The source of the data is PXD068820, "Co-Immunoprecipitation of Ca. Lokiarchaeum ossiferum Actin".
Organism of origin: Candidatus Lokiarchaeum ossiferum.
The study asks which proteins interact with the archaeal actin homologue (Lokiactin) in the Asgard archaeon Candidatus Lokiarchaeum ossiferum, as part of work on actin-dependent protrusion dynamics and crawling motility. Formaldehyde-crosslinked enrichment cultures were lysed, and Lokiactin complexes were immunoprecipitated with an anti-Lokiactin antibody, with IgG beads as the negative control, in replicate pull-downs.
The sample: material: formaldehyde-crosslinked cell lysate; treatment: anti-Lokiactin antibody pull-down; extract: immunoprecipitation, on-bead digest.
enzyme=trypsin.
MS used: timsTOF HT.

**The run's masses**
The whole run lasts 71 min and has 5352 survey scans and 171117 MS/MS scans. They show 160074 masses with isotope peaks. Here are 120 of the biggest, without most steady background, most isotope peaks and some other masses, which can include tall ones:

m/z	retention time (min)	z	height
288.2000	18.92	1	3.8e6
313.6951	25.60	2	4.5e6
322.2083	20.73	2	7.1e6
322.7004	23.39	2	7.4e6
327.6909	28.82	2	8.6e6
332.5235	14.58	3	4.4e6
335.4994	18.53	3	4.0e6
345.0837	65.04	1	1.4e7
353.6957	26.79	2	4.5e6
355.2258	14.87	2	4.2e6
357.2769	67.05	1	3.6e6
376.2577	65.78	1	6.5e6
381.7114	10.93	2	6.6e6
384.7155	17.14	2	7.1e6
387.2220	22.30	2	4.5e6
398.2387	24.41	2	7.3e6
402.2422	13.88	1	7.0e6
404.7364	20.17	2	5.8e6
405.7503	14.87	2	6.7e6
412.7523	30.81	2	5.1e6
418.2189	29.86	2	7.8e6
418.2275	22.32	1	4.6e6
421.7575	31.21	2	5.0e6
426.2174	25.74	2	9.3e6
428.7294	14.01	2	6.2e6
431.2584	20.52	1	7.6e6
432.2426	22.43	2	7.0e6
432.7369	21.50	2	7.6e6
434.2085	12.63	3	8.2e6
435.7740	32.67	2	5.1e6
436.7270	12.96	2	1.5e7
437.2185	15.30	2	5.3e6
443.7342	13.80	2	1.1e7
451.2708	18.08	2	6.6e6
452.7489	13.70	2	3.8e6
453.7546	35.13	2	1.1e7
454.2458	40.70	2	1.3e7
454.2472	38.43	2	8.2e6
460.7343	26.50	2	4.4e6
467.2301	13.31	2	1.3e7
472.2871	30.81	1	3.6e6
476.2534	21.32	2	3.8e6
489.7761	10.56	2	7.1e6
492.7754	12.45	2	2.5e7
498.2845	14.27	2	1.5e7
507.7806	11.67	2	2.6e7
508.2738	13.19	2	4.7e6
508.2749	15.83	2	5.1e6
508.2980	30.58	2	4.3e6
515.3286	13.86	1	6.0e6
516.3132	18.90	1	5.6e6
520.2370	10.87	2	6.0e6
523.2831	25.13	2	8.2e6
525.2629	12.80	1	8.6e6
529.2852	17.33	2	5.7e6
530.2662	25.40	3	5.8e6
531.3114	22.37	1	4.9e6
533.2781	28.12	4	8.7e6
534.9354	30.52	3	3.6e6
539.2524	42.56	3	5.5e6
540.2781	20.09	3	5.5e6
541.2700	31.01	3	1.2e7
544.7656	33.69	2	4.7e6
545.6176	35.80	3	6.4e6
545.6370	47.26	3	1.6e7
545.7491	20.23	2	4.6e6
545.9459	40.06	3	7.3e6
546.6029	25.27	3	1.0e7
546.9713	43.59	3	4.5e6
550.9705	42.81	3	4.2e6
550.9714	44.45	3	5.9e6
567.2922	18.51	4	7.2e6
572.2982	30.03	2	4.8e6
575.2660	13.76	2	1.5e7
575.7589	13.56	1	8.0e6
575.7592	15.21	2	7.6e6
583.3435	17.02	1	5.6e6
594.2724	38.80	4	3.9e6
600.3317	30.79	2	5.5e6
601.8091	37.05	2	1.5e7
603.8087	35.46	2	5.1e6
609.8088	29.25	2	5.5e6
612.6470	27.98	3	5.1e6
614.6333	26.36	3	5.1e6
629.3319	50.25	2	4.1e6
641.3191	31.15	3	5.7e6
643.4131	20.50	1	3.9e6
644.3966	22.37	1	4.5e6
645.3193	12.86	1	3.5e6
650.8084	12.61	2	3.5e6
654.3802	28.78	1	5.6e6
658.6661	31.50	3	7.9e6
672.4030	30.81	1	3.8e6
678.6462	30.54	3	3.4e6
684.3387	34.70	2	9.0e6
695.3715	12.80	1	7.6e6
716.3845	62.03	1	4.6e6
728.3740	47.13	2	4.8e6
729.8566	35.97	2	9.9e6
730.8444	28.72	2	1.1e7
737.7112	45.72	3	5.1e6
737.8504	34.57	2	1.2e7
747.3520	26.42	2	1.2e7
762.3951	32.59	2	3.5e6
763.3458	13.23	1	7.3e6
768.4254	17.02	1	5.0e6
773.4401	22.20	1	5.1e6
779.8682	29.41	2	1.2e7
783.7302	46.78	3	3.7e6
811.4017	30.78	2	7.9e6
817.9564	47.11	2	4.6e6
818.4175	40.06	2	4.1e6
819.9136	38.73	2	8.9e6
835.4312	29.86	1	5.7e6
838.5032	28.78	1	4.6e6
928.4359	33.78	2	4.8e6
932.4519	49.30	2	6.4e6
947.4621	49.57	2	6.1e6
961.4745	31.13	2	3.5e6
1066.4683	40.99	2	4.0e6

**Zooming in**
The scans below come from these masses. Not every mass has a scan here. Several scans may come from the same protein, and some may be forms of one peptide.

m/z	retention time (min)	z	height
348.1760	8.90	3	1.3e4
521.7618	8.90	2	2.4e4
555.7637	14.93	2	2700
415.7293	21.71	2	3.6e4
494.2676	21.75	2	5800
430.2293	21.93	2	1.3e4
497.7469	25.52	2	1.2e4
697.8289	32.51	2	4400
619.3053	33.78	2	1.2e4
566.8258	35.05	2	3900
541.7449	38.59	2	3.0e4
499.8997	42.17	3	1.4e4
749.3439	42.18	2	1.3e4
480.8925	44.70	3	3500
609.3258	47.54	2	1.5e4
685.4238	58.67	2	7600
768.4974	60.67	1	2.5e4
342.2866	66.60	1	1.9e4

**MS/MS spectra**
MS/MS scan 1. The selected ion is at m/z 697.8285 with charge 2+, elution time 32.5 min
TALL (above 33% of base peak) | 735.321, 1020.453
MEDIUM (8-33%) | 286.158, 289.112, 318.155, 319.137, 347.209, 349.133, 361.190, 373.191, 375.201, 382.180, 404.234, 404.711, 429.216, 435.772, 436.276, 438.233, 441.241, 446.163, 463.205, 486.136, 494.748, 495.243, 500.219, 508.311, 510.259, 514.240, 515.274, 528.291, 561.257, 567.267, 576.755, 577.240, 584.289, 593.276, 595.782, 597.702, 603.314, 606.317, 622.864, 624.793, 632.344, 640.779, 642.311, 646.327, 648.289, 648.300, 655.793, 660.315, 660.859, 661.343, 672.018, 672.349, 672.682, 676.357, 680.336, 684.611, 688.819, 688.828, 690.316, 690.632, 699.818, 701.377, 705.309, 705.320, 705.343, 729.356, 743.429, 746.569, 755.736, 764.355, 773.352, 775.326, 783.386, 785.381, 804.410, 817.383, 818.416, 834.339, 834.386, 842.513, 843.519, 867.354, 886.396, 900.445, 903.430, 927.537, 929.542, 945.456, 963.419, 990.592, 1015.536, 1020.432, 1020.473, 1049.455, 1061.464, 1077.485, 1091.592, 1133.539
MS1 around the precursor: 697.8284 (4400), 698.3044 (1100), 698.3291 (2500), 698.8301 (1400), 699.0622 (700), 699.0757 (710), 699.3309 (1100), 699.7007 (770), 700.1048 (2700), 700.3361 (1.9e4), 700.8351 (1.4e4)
Peak identities: y3 +QC(cam)R at 463.21 | y4 +N at 577.24 | y5 +A at 648.29 | y6 +S at 735.32 | y7 +V at 834.39 | y8 +E at 963.42 | y9 +G at 1020.45 | y10 +L at 1133.54 | y10^2 at 567.27 | y11^2 +G at 595.78 | b4 at 375.20 | b6 +GE at 561.26 | b9 +VSA at 818.42 | b8-H2O at 729.36 | a4 at 347.21 | precursor-H2O^2 at 688.82
Likeliest peptide: FGGLGEVSANQC(cam)R [99%]
Source protein: Glycogen synthase (NEF87_004524, A0ABY6I0K5)

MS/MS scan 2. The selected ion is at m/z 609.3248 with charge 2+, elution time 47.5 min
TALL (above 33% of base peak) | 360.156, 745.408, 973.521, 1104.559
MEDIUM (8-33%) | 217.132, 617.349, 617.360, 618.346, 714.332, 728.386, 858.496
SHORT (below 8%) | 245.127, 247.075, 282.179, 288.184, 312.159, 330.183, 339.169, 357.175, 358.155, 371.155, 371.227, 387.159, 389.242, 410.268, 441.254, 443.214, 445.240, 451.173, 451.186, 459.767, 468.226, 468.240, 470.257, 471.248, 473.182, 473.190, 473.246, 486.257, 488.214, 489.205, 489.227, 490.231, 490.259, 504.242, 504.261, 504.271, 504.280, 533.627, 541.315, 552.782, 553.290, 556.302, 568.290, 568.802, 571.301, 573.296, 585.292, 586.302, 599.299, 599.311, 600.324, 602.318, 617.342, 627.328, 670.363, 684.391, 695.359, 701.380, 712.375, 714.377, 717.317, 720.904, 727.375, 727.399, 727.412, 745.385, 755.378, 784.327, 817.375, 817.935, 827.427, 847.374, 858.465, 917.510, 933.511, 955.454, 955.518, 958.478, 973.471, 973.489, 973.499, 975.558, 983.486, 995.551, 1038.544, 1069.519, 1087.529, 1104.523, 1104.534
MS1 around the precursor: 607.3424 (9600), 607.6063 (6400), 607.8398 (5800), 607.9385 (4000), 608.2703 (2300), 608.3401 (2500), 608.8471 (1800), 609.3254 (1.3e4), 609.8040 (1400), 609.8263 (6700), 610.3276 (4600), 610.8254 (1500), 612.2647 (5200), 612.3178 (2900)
Peak identities: y3 +ELK at 389.24 | y4 +D at 504.27 | y5 +I at 617.35 | y6 +Q at 745.41 | y7 +I at 858.50 | y8 +D at 973.52 | y9 +M at 1104.56 | y9^2 at 552.78 | b2 +IM at 245.13 | b3 +D at 360.16 | b4 +I at 473.25 | b6 +QI at 714.38 | y3-H2O at 371.23 | y4-H2O at 486.26 | y6-H2O at 727.40 | y6-NH3 at 728.39 | y8-H2O at 955.52 | y9-NH3 at 1087.53 | precursor-H2O^2 at 600.32 | int MD at 247.08 | int DIQ at 357.18 | int DIQI at 470.26 | int IDEL at 471.25 | int MDIQ at 488.21
Likeliest peptide: IMDIQIDELK [99%]
Source protein: OsmC family peroxiredoxin (NEF87_001101, A0ABY6HMS8)

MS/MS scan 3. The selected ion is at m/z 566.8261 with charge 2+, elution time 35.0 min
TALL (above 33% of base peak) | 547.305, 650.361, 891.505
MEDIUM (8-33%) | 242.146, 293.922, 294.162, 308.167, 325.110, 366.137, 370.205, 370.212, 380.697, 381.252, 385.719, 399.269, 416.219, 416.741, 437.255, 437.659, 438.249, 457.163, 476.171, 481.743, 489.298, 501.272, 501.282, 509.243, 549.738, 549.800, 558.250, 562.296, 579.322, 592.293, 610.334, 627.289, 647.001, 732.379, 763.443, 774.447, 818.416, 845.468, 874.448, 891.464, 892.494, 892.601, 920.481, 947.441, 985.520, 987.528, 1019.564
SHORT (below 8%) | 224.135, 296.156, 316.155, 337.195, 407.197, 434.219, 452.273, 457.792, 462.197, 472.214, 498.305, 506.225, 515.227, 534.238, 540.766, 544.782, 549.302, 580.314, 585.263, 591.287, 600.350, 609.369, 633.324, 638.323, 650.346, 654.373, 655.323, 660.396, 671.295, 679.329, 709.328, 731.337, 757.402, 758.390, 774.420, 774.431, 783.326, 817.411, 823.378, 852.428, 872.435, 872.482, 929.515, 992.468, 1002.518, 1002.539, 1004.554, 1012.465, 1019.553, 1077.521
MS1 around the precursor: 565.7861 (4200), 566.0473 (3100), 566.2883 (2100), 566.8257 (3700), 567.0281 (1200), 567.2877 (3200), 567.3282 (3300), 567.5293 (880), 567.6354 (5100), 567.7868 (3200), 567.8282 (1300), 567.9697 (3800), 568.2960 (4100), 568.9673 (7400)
Peak identities: y4 at 579.32 | y5 +A at 650.36 | y6 +I at 763.44 | y7 +Q at 891.51 | y8 +Q at 1019.56 | b2 +LQ at 242.15 | b3 +Q at 370.21 | y4-NH3 at 562.30 | y5-NH3 at 633.32 | y8-NH3 at 1002.54 | b2-H2O at 224.14
Likeliest peptide: LQQIAQIYR [98%]
Source protein: Uncharacterized protein (NEF87_000990, A0ABY6HMT1)

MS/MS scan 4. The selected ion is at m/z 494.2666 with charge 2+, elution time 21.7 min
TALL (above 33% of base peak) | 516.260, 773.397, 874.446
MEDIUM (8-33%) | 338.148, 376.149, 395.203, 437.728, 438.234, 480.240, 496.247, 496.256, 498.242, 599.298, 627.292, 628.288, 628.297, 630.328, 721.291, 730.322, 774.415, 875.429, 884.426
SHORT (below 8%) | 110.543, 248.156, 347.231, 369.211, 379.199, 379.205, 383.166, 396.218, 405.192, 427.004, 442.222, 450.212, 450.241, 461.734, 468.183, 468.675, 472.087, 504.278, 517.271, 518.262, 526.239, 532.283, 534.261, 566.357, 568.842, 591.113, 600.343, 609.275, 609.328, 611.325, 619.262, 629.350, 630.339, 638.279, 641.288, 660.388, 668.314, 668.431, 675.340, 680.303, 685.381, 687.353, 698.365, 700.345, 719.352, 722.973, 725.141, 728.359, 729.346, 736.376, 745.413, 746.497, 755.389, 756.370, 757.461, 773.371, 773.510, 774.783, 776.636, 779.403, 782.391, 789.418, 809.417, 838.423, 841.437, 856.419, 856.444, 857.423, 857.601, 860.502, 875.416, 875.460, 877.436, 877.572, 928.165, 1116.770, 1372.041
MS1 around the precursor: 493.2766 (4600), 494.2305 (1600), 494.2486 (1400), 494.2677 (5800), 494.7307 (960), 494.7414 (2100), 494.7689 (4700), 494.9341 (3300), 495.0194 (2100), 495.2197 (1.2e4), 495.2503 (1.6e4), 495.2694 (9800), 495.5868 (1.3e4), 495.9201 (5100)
Peak identities: y2 +TK at 248.16 | y3 +M at 379.20 | y4 +H at 516.26 | y5 +L at 629.35 | y7 +GS at 773.40 | y8 +T at 874.45 | y8^2 at 437.73 | b6 at 609.33 | b8 +MT at 841.44 | y4-H2O at 498.24 | y5-H2O at 611.33 | y6-H2O at 698.37 | y7-H2O at 755.39 | y7-NH3 at 756.37 | y8-H2O at 856.44 | y8-NH3 at 857.42 | int GSLH at 395.20
Likeliest peptide: ITGSLHMTK [99%]
Source protein: Adenosylhomocysteinase (ahcY, A0ABY6HV84)

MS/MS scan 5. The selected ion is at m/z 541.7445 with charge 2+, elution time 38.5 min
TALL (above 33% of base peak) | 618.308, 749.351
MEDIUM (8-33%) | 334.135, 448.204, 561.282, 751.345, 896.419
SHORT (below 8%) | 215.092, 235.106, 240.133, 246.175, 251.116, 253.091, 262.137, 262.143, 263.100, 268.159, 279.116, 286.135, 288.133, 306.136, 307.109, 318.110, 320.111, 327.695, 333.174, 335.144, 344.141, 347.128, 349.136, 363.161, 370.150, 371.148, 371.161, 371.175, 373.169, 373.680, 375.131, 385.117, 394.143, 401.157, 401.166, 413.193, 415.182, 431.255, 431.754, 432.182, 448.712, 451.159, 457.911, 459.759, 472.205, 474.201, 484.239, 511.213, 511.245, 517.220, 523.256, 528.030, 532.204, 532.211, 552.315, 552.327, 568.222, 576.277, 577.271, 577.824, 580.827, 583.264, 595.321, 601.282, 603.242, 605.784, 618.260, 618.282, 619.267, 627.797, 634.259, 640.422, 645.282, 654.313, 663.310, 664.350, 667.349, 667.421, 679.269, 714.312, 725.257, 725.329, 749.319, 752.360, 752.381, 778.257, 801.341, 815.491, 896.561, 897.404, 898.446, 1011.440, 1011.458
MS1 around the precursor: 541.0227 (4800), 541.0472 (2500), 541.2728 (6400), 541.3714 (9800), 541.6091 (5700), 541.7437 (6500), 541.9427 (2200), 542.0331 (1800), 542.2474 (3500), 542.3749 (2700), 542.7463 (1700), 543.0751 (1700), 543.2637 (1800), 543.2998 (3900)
Peak identities: no ion series assigned
Likeliest peptide: not identified

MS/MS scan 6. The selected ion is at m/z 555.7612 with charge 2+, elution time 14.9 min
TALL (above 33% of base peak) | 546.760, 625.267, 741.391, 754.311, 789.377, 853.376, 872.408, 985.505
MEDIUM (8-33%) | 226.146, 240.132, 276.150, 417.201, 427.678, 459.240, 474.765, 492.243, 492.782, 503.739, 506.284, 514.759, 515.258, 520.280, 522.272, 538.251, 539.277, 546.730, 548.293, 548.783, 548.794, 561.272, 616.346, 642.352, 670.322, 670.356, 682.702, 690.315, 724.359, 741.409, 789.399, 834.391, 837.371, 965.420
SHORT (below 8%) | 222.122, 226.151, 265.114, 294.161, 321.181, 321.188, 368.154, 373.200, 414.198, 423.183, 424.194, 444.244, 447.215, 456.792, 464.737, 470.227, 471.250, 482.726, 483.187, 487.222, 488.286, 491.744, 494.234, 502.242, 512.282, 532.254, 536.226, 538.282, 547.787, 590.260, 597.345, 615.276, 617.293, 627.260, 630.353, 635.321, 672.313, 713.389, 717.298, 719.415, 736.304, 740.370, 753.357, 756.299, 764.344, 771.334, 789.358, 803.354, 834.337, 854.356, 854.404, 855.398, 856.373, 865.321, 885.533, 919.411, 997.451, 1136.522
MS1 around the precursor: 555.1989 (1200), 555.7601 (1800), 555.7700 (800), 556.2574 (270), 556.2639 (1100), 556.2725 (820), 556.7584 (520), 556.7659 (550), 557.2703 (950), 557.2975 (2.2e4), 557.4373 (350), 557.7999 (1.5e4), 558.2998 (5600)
Peak identities: y2 +EK at 276.15 | y3 +M(ox) at 423.18 | y5 +AM at 625.27 | y6 +E at 754.31 | y7 +V at 853.38 | y4-H2O at 536.23 | y5-CH4SO at 561.27 | y6-H2O at 736.30 | y7-CH4SO at 789.38 | y8-NH3^2 at 482.73 | b2-H2O at 240.13 | b5-H2O at 539.28 | b6-H2O at 670.32 | precursor-H2O^2 at 546.76
Likeliest peptide: EKVEAMM(ox)EK [90%]
Source protein: OsmC family peroxiredoxin (NEF87_001101, A0ABY6HMS8)

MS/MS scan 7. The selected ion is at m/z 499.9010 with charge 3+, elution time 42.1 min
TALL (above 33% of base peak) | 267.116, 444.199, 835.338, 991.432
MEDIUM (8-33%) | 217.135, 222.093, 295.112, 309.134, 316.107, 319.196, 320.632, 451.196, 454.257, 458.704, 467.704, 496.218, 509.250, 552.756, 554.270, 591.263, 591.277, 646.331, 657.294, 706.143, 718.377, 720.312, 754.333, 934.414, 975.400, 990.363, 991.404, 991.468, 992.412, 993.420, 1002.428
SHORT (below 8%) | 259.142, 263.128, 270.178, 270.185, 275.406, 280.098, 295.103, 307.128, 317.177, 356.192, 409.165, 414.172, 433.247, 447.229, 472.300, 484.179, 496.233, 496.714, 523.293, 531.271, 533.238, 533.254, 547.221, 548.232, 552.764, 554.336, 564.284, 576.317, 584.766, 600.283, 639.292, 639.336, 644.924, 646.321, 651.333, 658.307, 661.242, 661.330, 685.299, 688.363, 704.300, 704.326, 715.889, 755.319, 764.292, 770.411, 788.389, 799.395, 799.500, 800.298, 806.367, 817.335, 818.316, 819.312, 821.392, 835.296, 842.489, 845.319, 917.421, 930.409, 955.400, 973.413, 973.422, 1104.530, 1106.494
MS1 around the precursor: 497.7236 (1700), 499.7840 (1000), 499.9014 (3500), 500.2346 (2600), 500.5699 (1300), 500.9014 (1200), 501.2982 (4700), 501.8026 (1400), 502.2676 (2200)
Peak identities: y3 +HC(cam)K at 444.20 | y4 +F at 591.28 | y5 +E at 720.31 | y6 +D at 835.34 | y7 +V at 934.41 | y7^2 at 467.70 | y8 +G at 991.43 | y8^2 at 496.22 | y9 +I at 1104.53 | y9^2 at 552.76 | b2 +MY at 295.11 | b5 +VIG at 564.28 | y6-H2O at 817.34 | y6-NH3 at 818.32 | y6-H2O^2 at 409.17 | y7-H2O^2 at 458.70 | y8-H2O at 973.42 | a2 at 267.12 | int YVIG at 433.25
Likeliest peptide: MYVIGVDEFHC(cam)K [99%]
Source protein: pyruvate synthase (NEF87_002875, A0ABY6HSU5)

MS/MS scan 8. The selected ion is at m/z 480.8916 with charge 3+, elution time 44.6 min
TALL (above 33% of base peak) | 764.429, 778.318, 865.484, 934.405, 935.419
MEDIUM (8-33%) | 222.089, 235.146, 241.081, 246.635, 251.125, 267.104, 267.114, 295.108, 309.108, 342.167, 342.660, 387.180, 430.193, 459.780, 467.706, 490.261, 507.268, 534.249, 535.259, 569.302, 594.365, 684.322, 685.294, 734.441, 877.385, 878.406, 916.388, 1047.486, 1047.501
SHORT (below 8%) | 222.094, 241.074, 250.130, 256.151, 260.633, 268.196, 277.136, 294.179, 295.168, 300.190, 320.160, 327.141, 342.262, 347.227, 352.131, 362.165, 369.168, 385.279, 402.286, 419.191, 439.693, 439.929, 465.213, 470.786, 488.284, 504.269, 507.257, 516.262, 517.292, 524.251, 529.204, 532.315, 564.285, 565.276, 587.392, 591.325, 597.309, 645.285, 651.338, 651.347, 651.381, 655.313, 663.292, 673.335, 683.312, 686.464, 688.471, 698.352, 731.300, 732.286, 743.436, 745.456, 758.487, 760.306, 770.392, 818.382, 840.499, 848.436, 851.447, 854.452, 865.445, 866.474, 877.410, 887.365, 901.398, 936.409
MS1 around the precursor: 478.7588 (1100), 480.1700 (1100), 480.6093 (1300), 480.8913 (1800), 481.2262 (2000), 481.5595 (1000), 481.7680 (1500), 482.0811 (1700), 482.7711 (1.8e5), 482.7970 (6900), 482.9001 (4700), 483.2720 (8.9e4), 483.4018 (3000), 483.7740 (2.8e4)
Relative to scan 7, this peptide measures about 57.03 Da lighter. Recurring here: that scan's b2 and b5. Moved by the same mass: that scan's y3 to 387.18, y4 to 534.25, y5 to 663.29, y6 to 778.32, y7 to 877.39.
Peak identities: y3 +HCK at 387.18 | y4 +F at 534.25 | y5 +E at 663.29 | y6 +D at 778.32 | y7 +V at 877.39 | y8 +G at 934.41 | y8^2 at 467.71 | y9 +I at 1047.49 | y9^2 at 524.25 | y11^2 +YV at 655.31 | b2 +MY at 295.11 | b4 +VI at 507.27 | b5 +G at 564.29 | y3-H2O at 369.17 | y5-H2O at 645.29 | y6-H2O at 760.31 | y7-H2O^2 at 430.19 | y8-H2O at 916.39 | y10-NH3^2 at 565.28 | a2 at 267.11 | int DEFH at 529.20
Likeliest peptide: MYVIGVDEFHCK [99%]
Source protein: pyruvate synthase (NEF87_002875, A0ABY6HSU5)

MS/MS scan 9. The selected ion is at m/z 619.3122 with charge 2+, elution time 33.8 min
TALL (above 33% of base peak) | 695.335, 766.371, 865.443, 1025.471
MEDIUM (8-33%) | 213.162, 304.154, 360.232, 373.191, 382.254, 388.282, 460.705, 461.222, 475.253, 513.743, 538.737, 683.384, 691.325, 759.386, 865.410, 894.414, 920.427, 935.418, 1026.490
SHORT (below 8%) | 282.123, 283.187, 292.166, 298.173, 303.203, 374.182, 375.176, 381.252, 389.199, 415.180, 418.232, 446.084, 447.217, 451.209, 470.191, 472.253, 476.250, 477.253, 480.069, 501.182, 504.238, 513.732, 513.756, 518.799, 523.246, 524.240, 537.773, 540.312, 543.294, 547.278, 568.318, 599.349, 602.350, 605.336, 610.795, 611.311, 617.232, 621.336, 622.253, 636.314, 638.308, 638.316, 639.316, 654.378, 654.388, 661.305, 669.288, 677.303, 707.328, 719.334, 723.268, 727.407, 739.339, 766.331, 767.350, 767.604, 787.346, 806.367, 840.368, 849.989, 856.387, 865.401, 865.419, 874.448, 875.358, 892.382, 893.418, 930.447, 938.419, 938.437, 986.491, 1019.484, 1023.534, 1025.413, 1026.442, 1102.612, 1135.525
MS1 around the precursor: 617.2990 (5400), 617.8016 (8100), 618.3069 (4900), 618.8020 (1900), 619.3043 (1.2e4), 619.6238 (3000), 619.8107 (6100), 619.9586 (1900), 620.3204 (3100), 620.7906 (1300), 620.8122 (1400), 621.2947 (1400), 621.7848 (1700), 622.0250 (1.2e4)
Peak identities: y3 +VGK at 303.20 | y4 +D at 418.23 | y5 +G at 475.25 | y6 +Y at 638.32 | y7 +G at 695.34 | y8 +A at 766.37 | y9 +V at 865.44 | y10 +C(cam) at 1025.47 | b2 +IV at 213.16 | b3 +C(cam) at 373.19 | b4 +V at 472.25 | b5 +A at 543.29 | b9 at 935.42 | y8-NH3^2 at 375.18 | y10-H2O^2 at 504.24 | precursor-NH3^2 at 610.80
Likeliest peptide: IVC(cam)VAGYGDVGK [99%]
Source protein: Adenosylhomocysteinase (ahcY, A0ABY6HV84)

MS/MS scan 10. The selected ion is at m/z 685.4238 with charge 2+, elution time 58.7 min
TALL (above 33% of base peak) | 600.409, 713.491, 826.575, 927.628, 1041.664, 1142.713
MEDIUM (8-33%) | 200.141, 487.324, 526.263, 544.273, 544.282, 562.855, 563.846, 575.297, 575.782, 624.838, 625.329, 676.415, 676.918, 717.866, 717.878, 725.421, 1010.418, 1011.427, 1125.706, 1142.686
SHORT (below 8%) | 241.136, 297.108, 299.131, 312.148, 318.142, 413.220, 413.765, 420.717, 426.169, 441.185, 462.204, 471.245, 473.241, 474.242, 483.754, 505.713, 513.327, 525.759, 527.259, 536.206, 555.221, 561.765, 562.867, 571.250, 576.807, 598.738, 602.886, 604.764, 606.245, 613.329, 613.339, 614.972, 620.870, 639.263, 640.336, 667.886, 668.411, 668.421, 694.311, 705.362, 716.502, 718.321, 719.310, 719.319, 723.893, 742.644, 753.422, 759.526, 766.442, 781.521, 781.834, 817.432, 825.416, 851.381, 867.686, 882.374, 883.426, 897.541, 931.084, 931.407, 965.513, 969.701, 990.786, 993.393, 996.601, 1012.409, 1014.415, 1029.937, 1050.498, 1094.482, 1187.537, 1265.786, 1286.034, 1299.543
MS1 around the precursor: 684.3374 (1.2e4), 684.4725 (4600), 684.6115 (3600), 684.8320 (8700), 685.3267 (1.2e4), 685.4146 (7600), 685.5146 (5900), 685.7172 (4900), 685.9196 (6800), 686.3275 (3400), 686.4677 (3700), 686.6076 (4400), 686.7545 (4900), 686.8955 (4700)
Peak identities: y5 at 487.32 | y6 +L at 600.41 | y7 +I at 713.49 | y8 +L at 826.58 | y9 +T at 927.63 | y10 +N at 1041.66 | y11 +T at 1142.71 | b5 at 544.27 | y11-H2O^2 at 562.86 | b5-H2O at 526.26 | b6-NH3 at 640.34 | a2 at 200.14 | precursor-H2O^2 at 676.42 | precursor-H2O^2+i at 676.92
Likeliest peptide: NITNTLILGALVK [99%]
Source protein: pyruvate synthase (NEF87_002875, A0ABY6HSU5)

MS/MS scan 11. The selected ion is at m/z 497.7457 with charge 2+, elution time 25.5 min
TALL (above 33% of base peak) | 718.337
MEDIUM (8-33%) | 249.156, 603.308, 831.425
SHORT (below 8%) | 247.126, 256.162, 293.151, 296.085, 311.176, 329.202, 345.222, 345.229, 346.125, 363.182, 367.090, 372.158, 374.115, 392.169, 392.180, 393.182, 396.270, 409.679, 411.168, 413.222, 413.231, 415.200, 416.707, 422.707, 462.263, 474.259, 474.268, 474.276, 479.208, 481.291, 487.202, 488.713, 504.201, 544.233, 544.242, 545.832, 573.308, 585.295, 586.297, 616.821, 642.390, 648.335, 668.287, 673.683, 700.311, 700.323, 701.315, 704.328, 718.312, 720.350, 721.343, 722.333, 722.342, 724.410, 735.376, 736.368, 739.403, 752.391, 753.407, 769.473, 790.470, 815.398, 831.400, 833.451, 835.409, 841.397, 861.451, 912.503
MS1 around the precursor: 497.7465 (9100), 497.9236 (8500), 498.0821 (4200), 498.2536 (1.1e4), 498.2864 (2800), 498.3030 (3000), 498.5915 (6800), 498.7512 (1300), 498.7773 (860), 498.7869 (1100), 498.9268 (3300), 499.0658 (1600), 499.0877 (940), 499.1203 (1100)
Peak identities: y3 +VAR at 345.22 | y4 +E at 474.27 | y5 +E at 603.31 | y6 +D at 718.34 | y7 +L at 831.43 | b3 +YLD at 392.18 | y5-H2O at 585.30 | y5-H2O^2 at 293.15 | y6-H2O at 700.32 | y6-NH3 at 701.32 | a2 at 249.16 | int LDEE at 487.20
Likeliest peptide: YLDEEVAR [99%]
Source protein: Adenosylhomocysteinase (ahcY, A0ABY6HV84)

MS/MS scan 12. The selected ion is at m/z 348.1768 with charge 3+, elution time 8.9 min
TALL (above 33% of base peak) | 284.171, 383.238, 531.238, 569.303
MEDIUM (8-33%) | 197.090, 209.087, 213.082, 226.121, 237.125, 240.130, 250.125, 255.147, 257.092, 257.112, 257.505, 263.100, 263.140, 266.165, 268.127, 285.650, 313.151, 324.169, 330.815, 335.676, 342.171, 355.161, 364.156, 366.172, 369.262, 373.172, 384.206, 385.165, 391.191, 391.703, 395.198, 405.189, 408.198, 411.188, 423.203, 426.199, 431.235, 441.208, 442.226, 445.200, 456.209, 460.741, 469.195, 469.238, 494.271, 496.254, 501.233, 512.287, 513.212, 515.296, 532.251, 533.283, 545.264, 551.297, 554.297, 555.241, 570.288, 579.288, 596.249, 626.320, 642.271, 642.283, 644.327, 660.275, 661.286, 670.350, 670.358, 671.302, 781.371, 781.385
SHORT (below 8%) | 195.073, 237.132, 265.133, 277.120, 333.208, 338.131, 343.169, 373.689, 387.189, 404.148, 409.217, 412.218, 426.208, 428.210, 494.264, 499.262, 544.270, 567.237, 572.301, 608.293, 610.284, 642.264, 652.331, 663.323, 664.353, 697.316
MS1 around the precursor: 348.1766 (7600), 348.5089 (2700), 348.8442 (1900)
Peak identities: y2 +HK at 284.17 | y3 +V at 383.24 | y4 +E at 512.29 | y5 +G at 569.30 | y6 +T at 670.35 | y6^2 at 335.68 | b3 +DKE at 373.17 | b5 +TG at 531.24 | b6 +E at 660.28 | y4-H2O at 494.27 | y5-H2O at 551.30 | y6-H2O at 652.33 | y7-H2O at 781.39 | y7-H2O^2 at 391.19 | b2-H2O at 226.12 | b3-H2O at 355.16 | b4-H2O at 456.21 | b6-H2O at 642.27 | precursor-H2O^3 at 342.17 | int TGEV at 387.19
Likeliest peptide: DKETGEVHK [99%]
Source protein: pyruvate synthase (NEF87_002875, A0ABY6HSU5)

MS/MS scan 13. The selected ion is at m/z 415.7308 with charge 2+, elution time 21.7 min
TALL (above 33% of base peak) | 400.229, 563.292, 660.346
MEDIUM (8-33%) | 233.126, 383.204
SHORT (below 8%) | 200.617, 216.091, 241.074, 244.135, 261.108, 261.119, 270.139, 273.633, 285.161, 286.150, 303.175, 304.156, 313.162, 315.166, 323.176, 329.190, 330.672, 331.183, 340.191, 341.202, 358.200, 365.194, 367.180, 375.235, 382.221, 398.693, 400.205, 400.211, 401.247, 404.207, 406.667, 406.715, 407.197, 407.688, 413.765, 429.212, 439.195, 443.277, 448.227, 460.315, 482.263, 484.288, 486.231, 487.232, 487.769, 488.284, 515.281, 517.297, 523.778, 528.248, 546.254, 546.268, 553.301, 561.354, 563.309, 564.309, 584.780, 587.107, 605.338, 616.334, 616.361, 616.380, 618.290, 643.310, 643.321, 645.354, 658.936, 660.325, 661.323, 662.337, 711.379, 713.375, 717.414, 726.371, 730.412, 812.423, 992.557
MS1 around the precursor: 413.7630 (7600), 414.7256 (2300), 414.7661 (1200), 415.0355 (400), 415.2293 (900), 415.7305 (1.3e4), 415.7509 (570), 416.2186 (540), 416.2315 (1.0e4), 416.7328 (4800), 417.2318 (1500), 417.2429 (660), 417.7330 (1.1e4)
Peak identities: y2 +QR at 303.18 | y3 +P at 400.23 | y4 +Y at 563.29 | y5 +P at 660.35 | y5^2 at 330.67 | y2-NH3 at 286.15 | y3-H2O at 382.22 | y3-NH3 at 383.20 | y4-NH3 at 546.27 | y4-NH3^2 at 273.63 | y5-NH3 at 643.32 | int PYPQ at 486.23
Likeliest peptide: AVPYPQR [85%] or something else [15%]
Source protein: Beta-casein (CSN2, P02666, Bos taurus), a common contaminant

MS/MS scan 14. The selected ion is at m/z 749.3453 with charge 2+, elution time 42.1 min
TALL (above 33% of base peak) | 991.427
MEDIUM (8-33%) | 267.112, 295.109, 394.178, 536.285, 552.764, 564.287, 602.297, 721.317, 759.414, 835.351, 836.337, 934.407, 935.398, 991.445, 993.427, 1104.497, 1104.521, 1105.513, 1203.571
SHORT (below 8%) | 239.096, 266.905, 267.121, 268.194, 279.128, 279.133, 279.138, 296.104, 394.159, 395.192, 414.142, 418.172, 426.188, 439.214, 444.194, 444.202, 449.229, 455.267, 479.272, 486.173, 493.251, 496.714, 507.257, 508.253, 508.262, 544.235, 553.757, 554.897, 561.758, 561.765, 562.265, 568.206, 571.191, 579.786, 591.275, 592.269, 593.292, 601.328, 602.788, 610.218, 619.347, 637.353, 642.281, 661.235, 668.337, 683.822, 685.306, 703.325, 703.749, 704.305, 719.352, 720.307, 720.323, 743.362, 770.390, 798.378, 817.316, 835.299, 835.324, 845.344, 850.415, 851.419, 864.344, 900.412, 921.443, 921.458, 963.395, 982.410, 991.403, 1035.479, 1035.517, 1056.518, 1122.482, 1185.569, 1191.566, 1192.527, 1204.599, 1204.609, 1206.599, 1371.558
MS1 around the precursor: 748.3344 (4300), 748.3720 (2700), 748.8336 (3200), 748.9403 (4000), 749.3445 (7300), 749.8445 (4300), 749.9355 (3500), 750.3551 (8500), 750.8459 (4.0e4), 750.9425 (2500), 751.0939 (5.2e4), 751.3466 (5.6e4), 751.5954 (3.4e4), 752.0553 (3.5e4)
The same neutral mass as scan 7, at another charge and at about the same time. The peaks in common include that scan's y3, y4, y5, y6, y7, y8, y9 and y9^2.
Peak identities: y3 +HC(cam)K at 444.20 | y4 +F at 591.28 | y5 +E at 720.31 | y6 +D at 835.35 | y6^2 at 418.17 | y7 +V at 934.41 | y8 +G at 991.43 | y9 +I at 1104.52 | y9^2 at 552.76 | y10 +V at 1203.57 | y10^2 at 602.30 | y11^2 +Y at 683.82 | b2 +MY at 295.11 | b3 +V at 394.18 | b4 +I at 507.26 | b5 +G at 564.29 | b10 at 1191.57 | y3-H2O at 426.19 | y6-H2O at 817.32 | y10-H2O at 1185.57 | y10-H2O^2 at 593.29 | a2 at 267.11
Likeliest peptide: MYVIGVDEFHC(cam)K [99%]
Source protein: pyruvate synthase (NEF87_002875, A0ABY6HSU5)

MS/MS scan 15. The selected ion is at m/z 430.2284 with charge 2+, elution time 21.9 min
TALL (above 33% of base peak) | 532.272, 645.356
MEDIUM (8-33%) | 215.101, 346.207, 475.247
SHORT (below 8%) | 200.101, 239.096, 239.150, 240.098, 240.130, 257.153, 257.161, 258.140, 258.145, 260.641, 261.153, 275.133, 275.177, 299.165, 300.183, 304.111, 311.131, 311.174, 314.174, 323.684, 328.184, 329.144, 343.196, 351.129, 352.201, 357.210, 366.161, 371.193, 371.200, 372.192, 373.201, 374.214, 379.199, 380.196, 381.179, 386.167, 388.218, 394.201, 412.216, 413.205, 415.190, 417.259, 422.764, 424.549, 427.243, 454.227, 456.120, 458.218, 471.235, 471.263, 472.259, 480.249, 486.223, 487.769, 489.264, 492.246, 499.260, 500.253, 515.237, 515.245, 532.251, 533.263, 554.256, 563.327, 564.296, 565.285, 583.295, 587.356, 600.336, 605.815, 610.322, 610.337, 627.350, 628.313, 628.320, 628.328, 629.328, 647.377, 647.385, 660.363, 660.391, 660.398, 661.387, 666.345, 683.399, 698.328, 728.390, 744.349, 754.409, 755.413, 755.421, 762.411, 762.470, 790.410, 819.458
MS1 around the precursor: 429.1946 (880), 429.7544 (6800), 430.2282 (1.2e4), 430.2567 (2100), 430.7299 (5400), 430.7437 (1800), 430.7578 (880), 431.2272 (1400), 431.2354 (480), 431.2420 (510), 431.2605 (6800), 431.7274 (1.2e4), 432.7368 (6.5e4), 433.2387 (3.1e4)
Peak identities: no ion series assigned
Likeliest peptide: none found

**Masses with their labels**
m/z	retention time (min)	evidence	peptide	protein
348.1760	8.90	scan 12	DKETGEVHK	pyruvate synthase (A0ABY6HSU5)
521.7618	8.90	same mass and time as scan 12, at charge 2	DKETGEVHK	pyruvate synthase (A0ABY6HSU5)
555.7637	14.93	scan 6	EKVEAMM(ox)EK	OsmC family peroxiredoxin (A0ABY6HMS8)
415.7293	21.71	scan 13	AVPYPQR	CSN2 of Bos taurus, a contaminant
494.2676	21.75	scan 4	ITGSLHMTK	ahcY
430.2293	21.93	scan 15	unknown	-
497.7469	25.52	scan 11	YLDEEVAR	ahcY
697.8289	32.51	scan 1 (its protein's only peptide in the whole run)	FGGLGEVSANQC(cam)R	Glycogen synthase (A0ABY6I0K5) (rests on one peptide)
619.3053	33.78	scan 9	IVC(cam)VAGYGDVGK	ahcY
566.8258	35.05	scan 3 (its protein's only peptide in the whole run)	LQQIAQIYR	Uncharacterized protein (A0ABY6HMT1) (rests on one peptide)
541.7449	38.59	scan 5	unknown	-
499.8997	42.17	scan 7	MYVIGVDEFHC(cam)K	pyruvate synthase (A0ABY6HSU5)
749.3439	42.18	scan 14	MYVIGVDEFHC(cam)K	pyruvate synthase (A0ABY6HSU5)
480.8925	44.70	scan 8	MYVIGVDEFHCK	pyruvate synthase (A0ABY6HSU5)
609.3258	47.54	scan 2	IMDIQIDELK	OsmC family peroxiredoxin (A0ABY6HMS8)
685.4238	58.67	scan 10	NITNTLILGALVK	pyruvate synthase (A0ABY6HSU5)
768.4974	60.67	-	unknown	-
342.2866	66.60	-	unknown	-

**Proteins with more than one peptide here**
- Scans 2 and 6: 2 peptides of OsmC family peroxiredoxin (NEF87_001101, A0ABY6HMS8). These scans cover residues 88-97 and 136-144 of its 171 residues.
- Scans 4, 9 and 11: 3 peptides of Adenosylhomocysteinase (ahcY, A0ABY6HV84). These scans cover residues 62-70, 227-238 and 400-407 of its 443 residues.
- Scans 7, 8, 10, 12 and 14: 3 peptides of pyruvate synthase (NEF87_002875, A0ABY6HSU5). These scans cover residues 142-154, 285-296 and 310-318 of its 326 residues.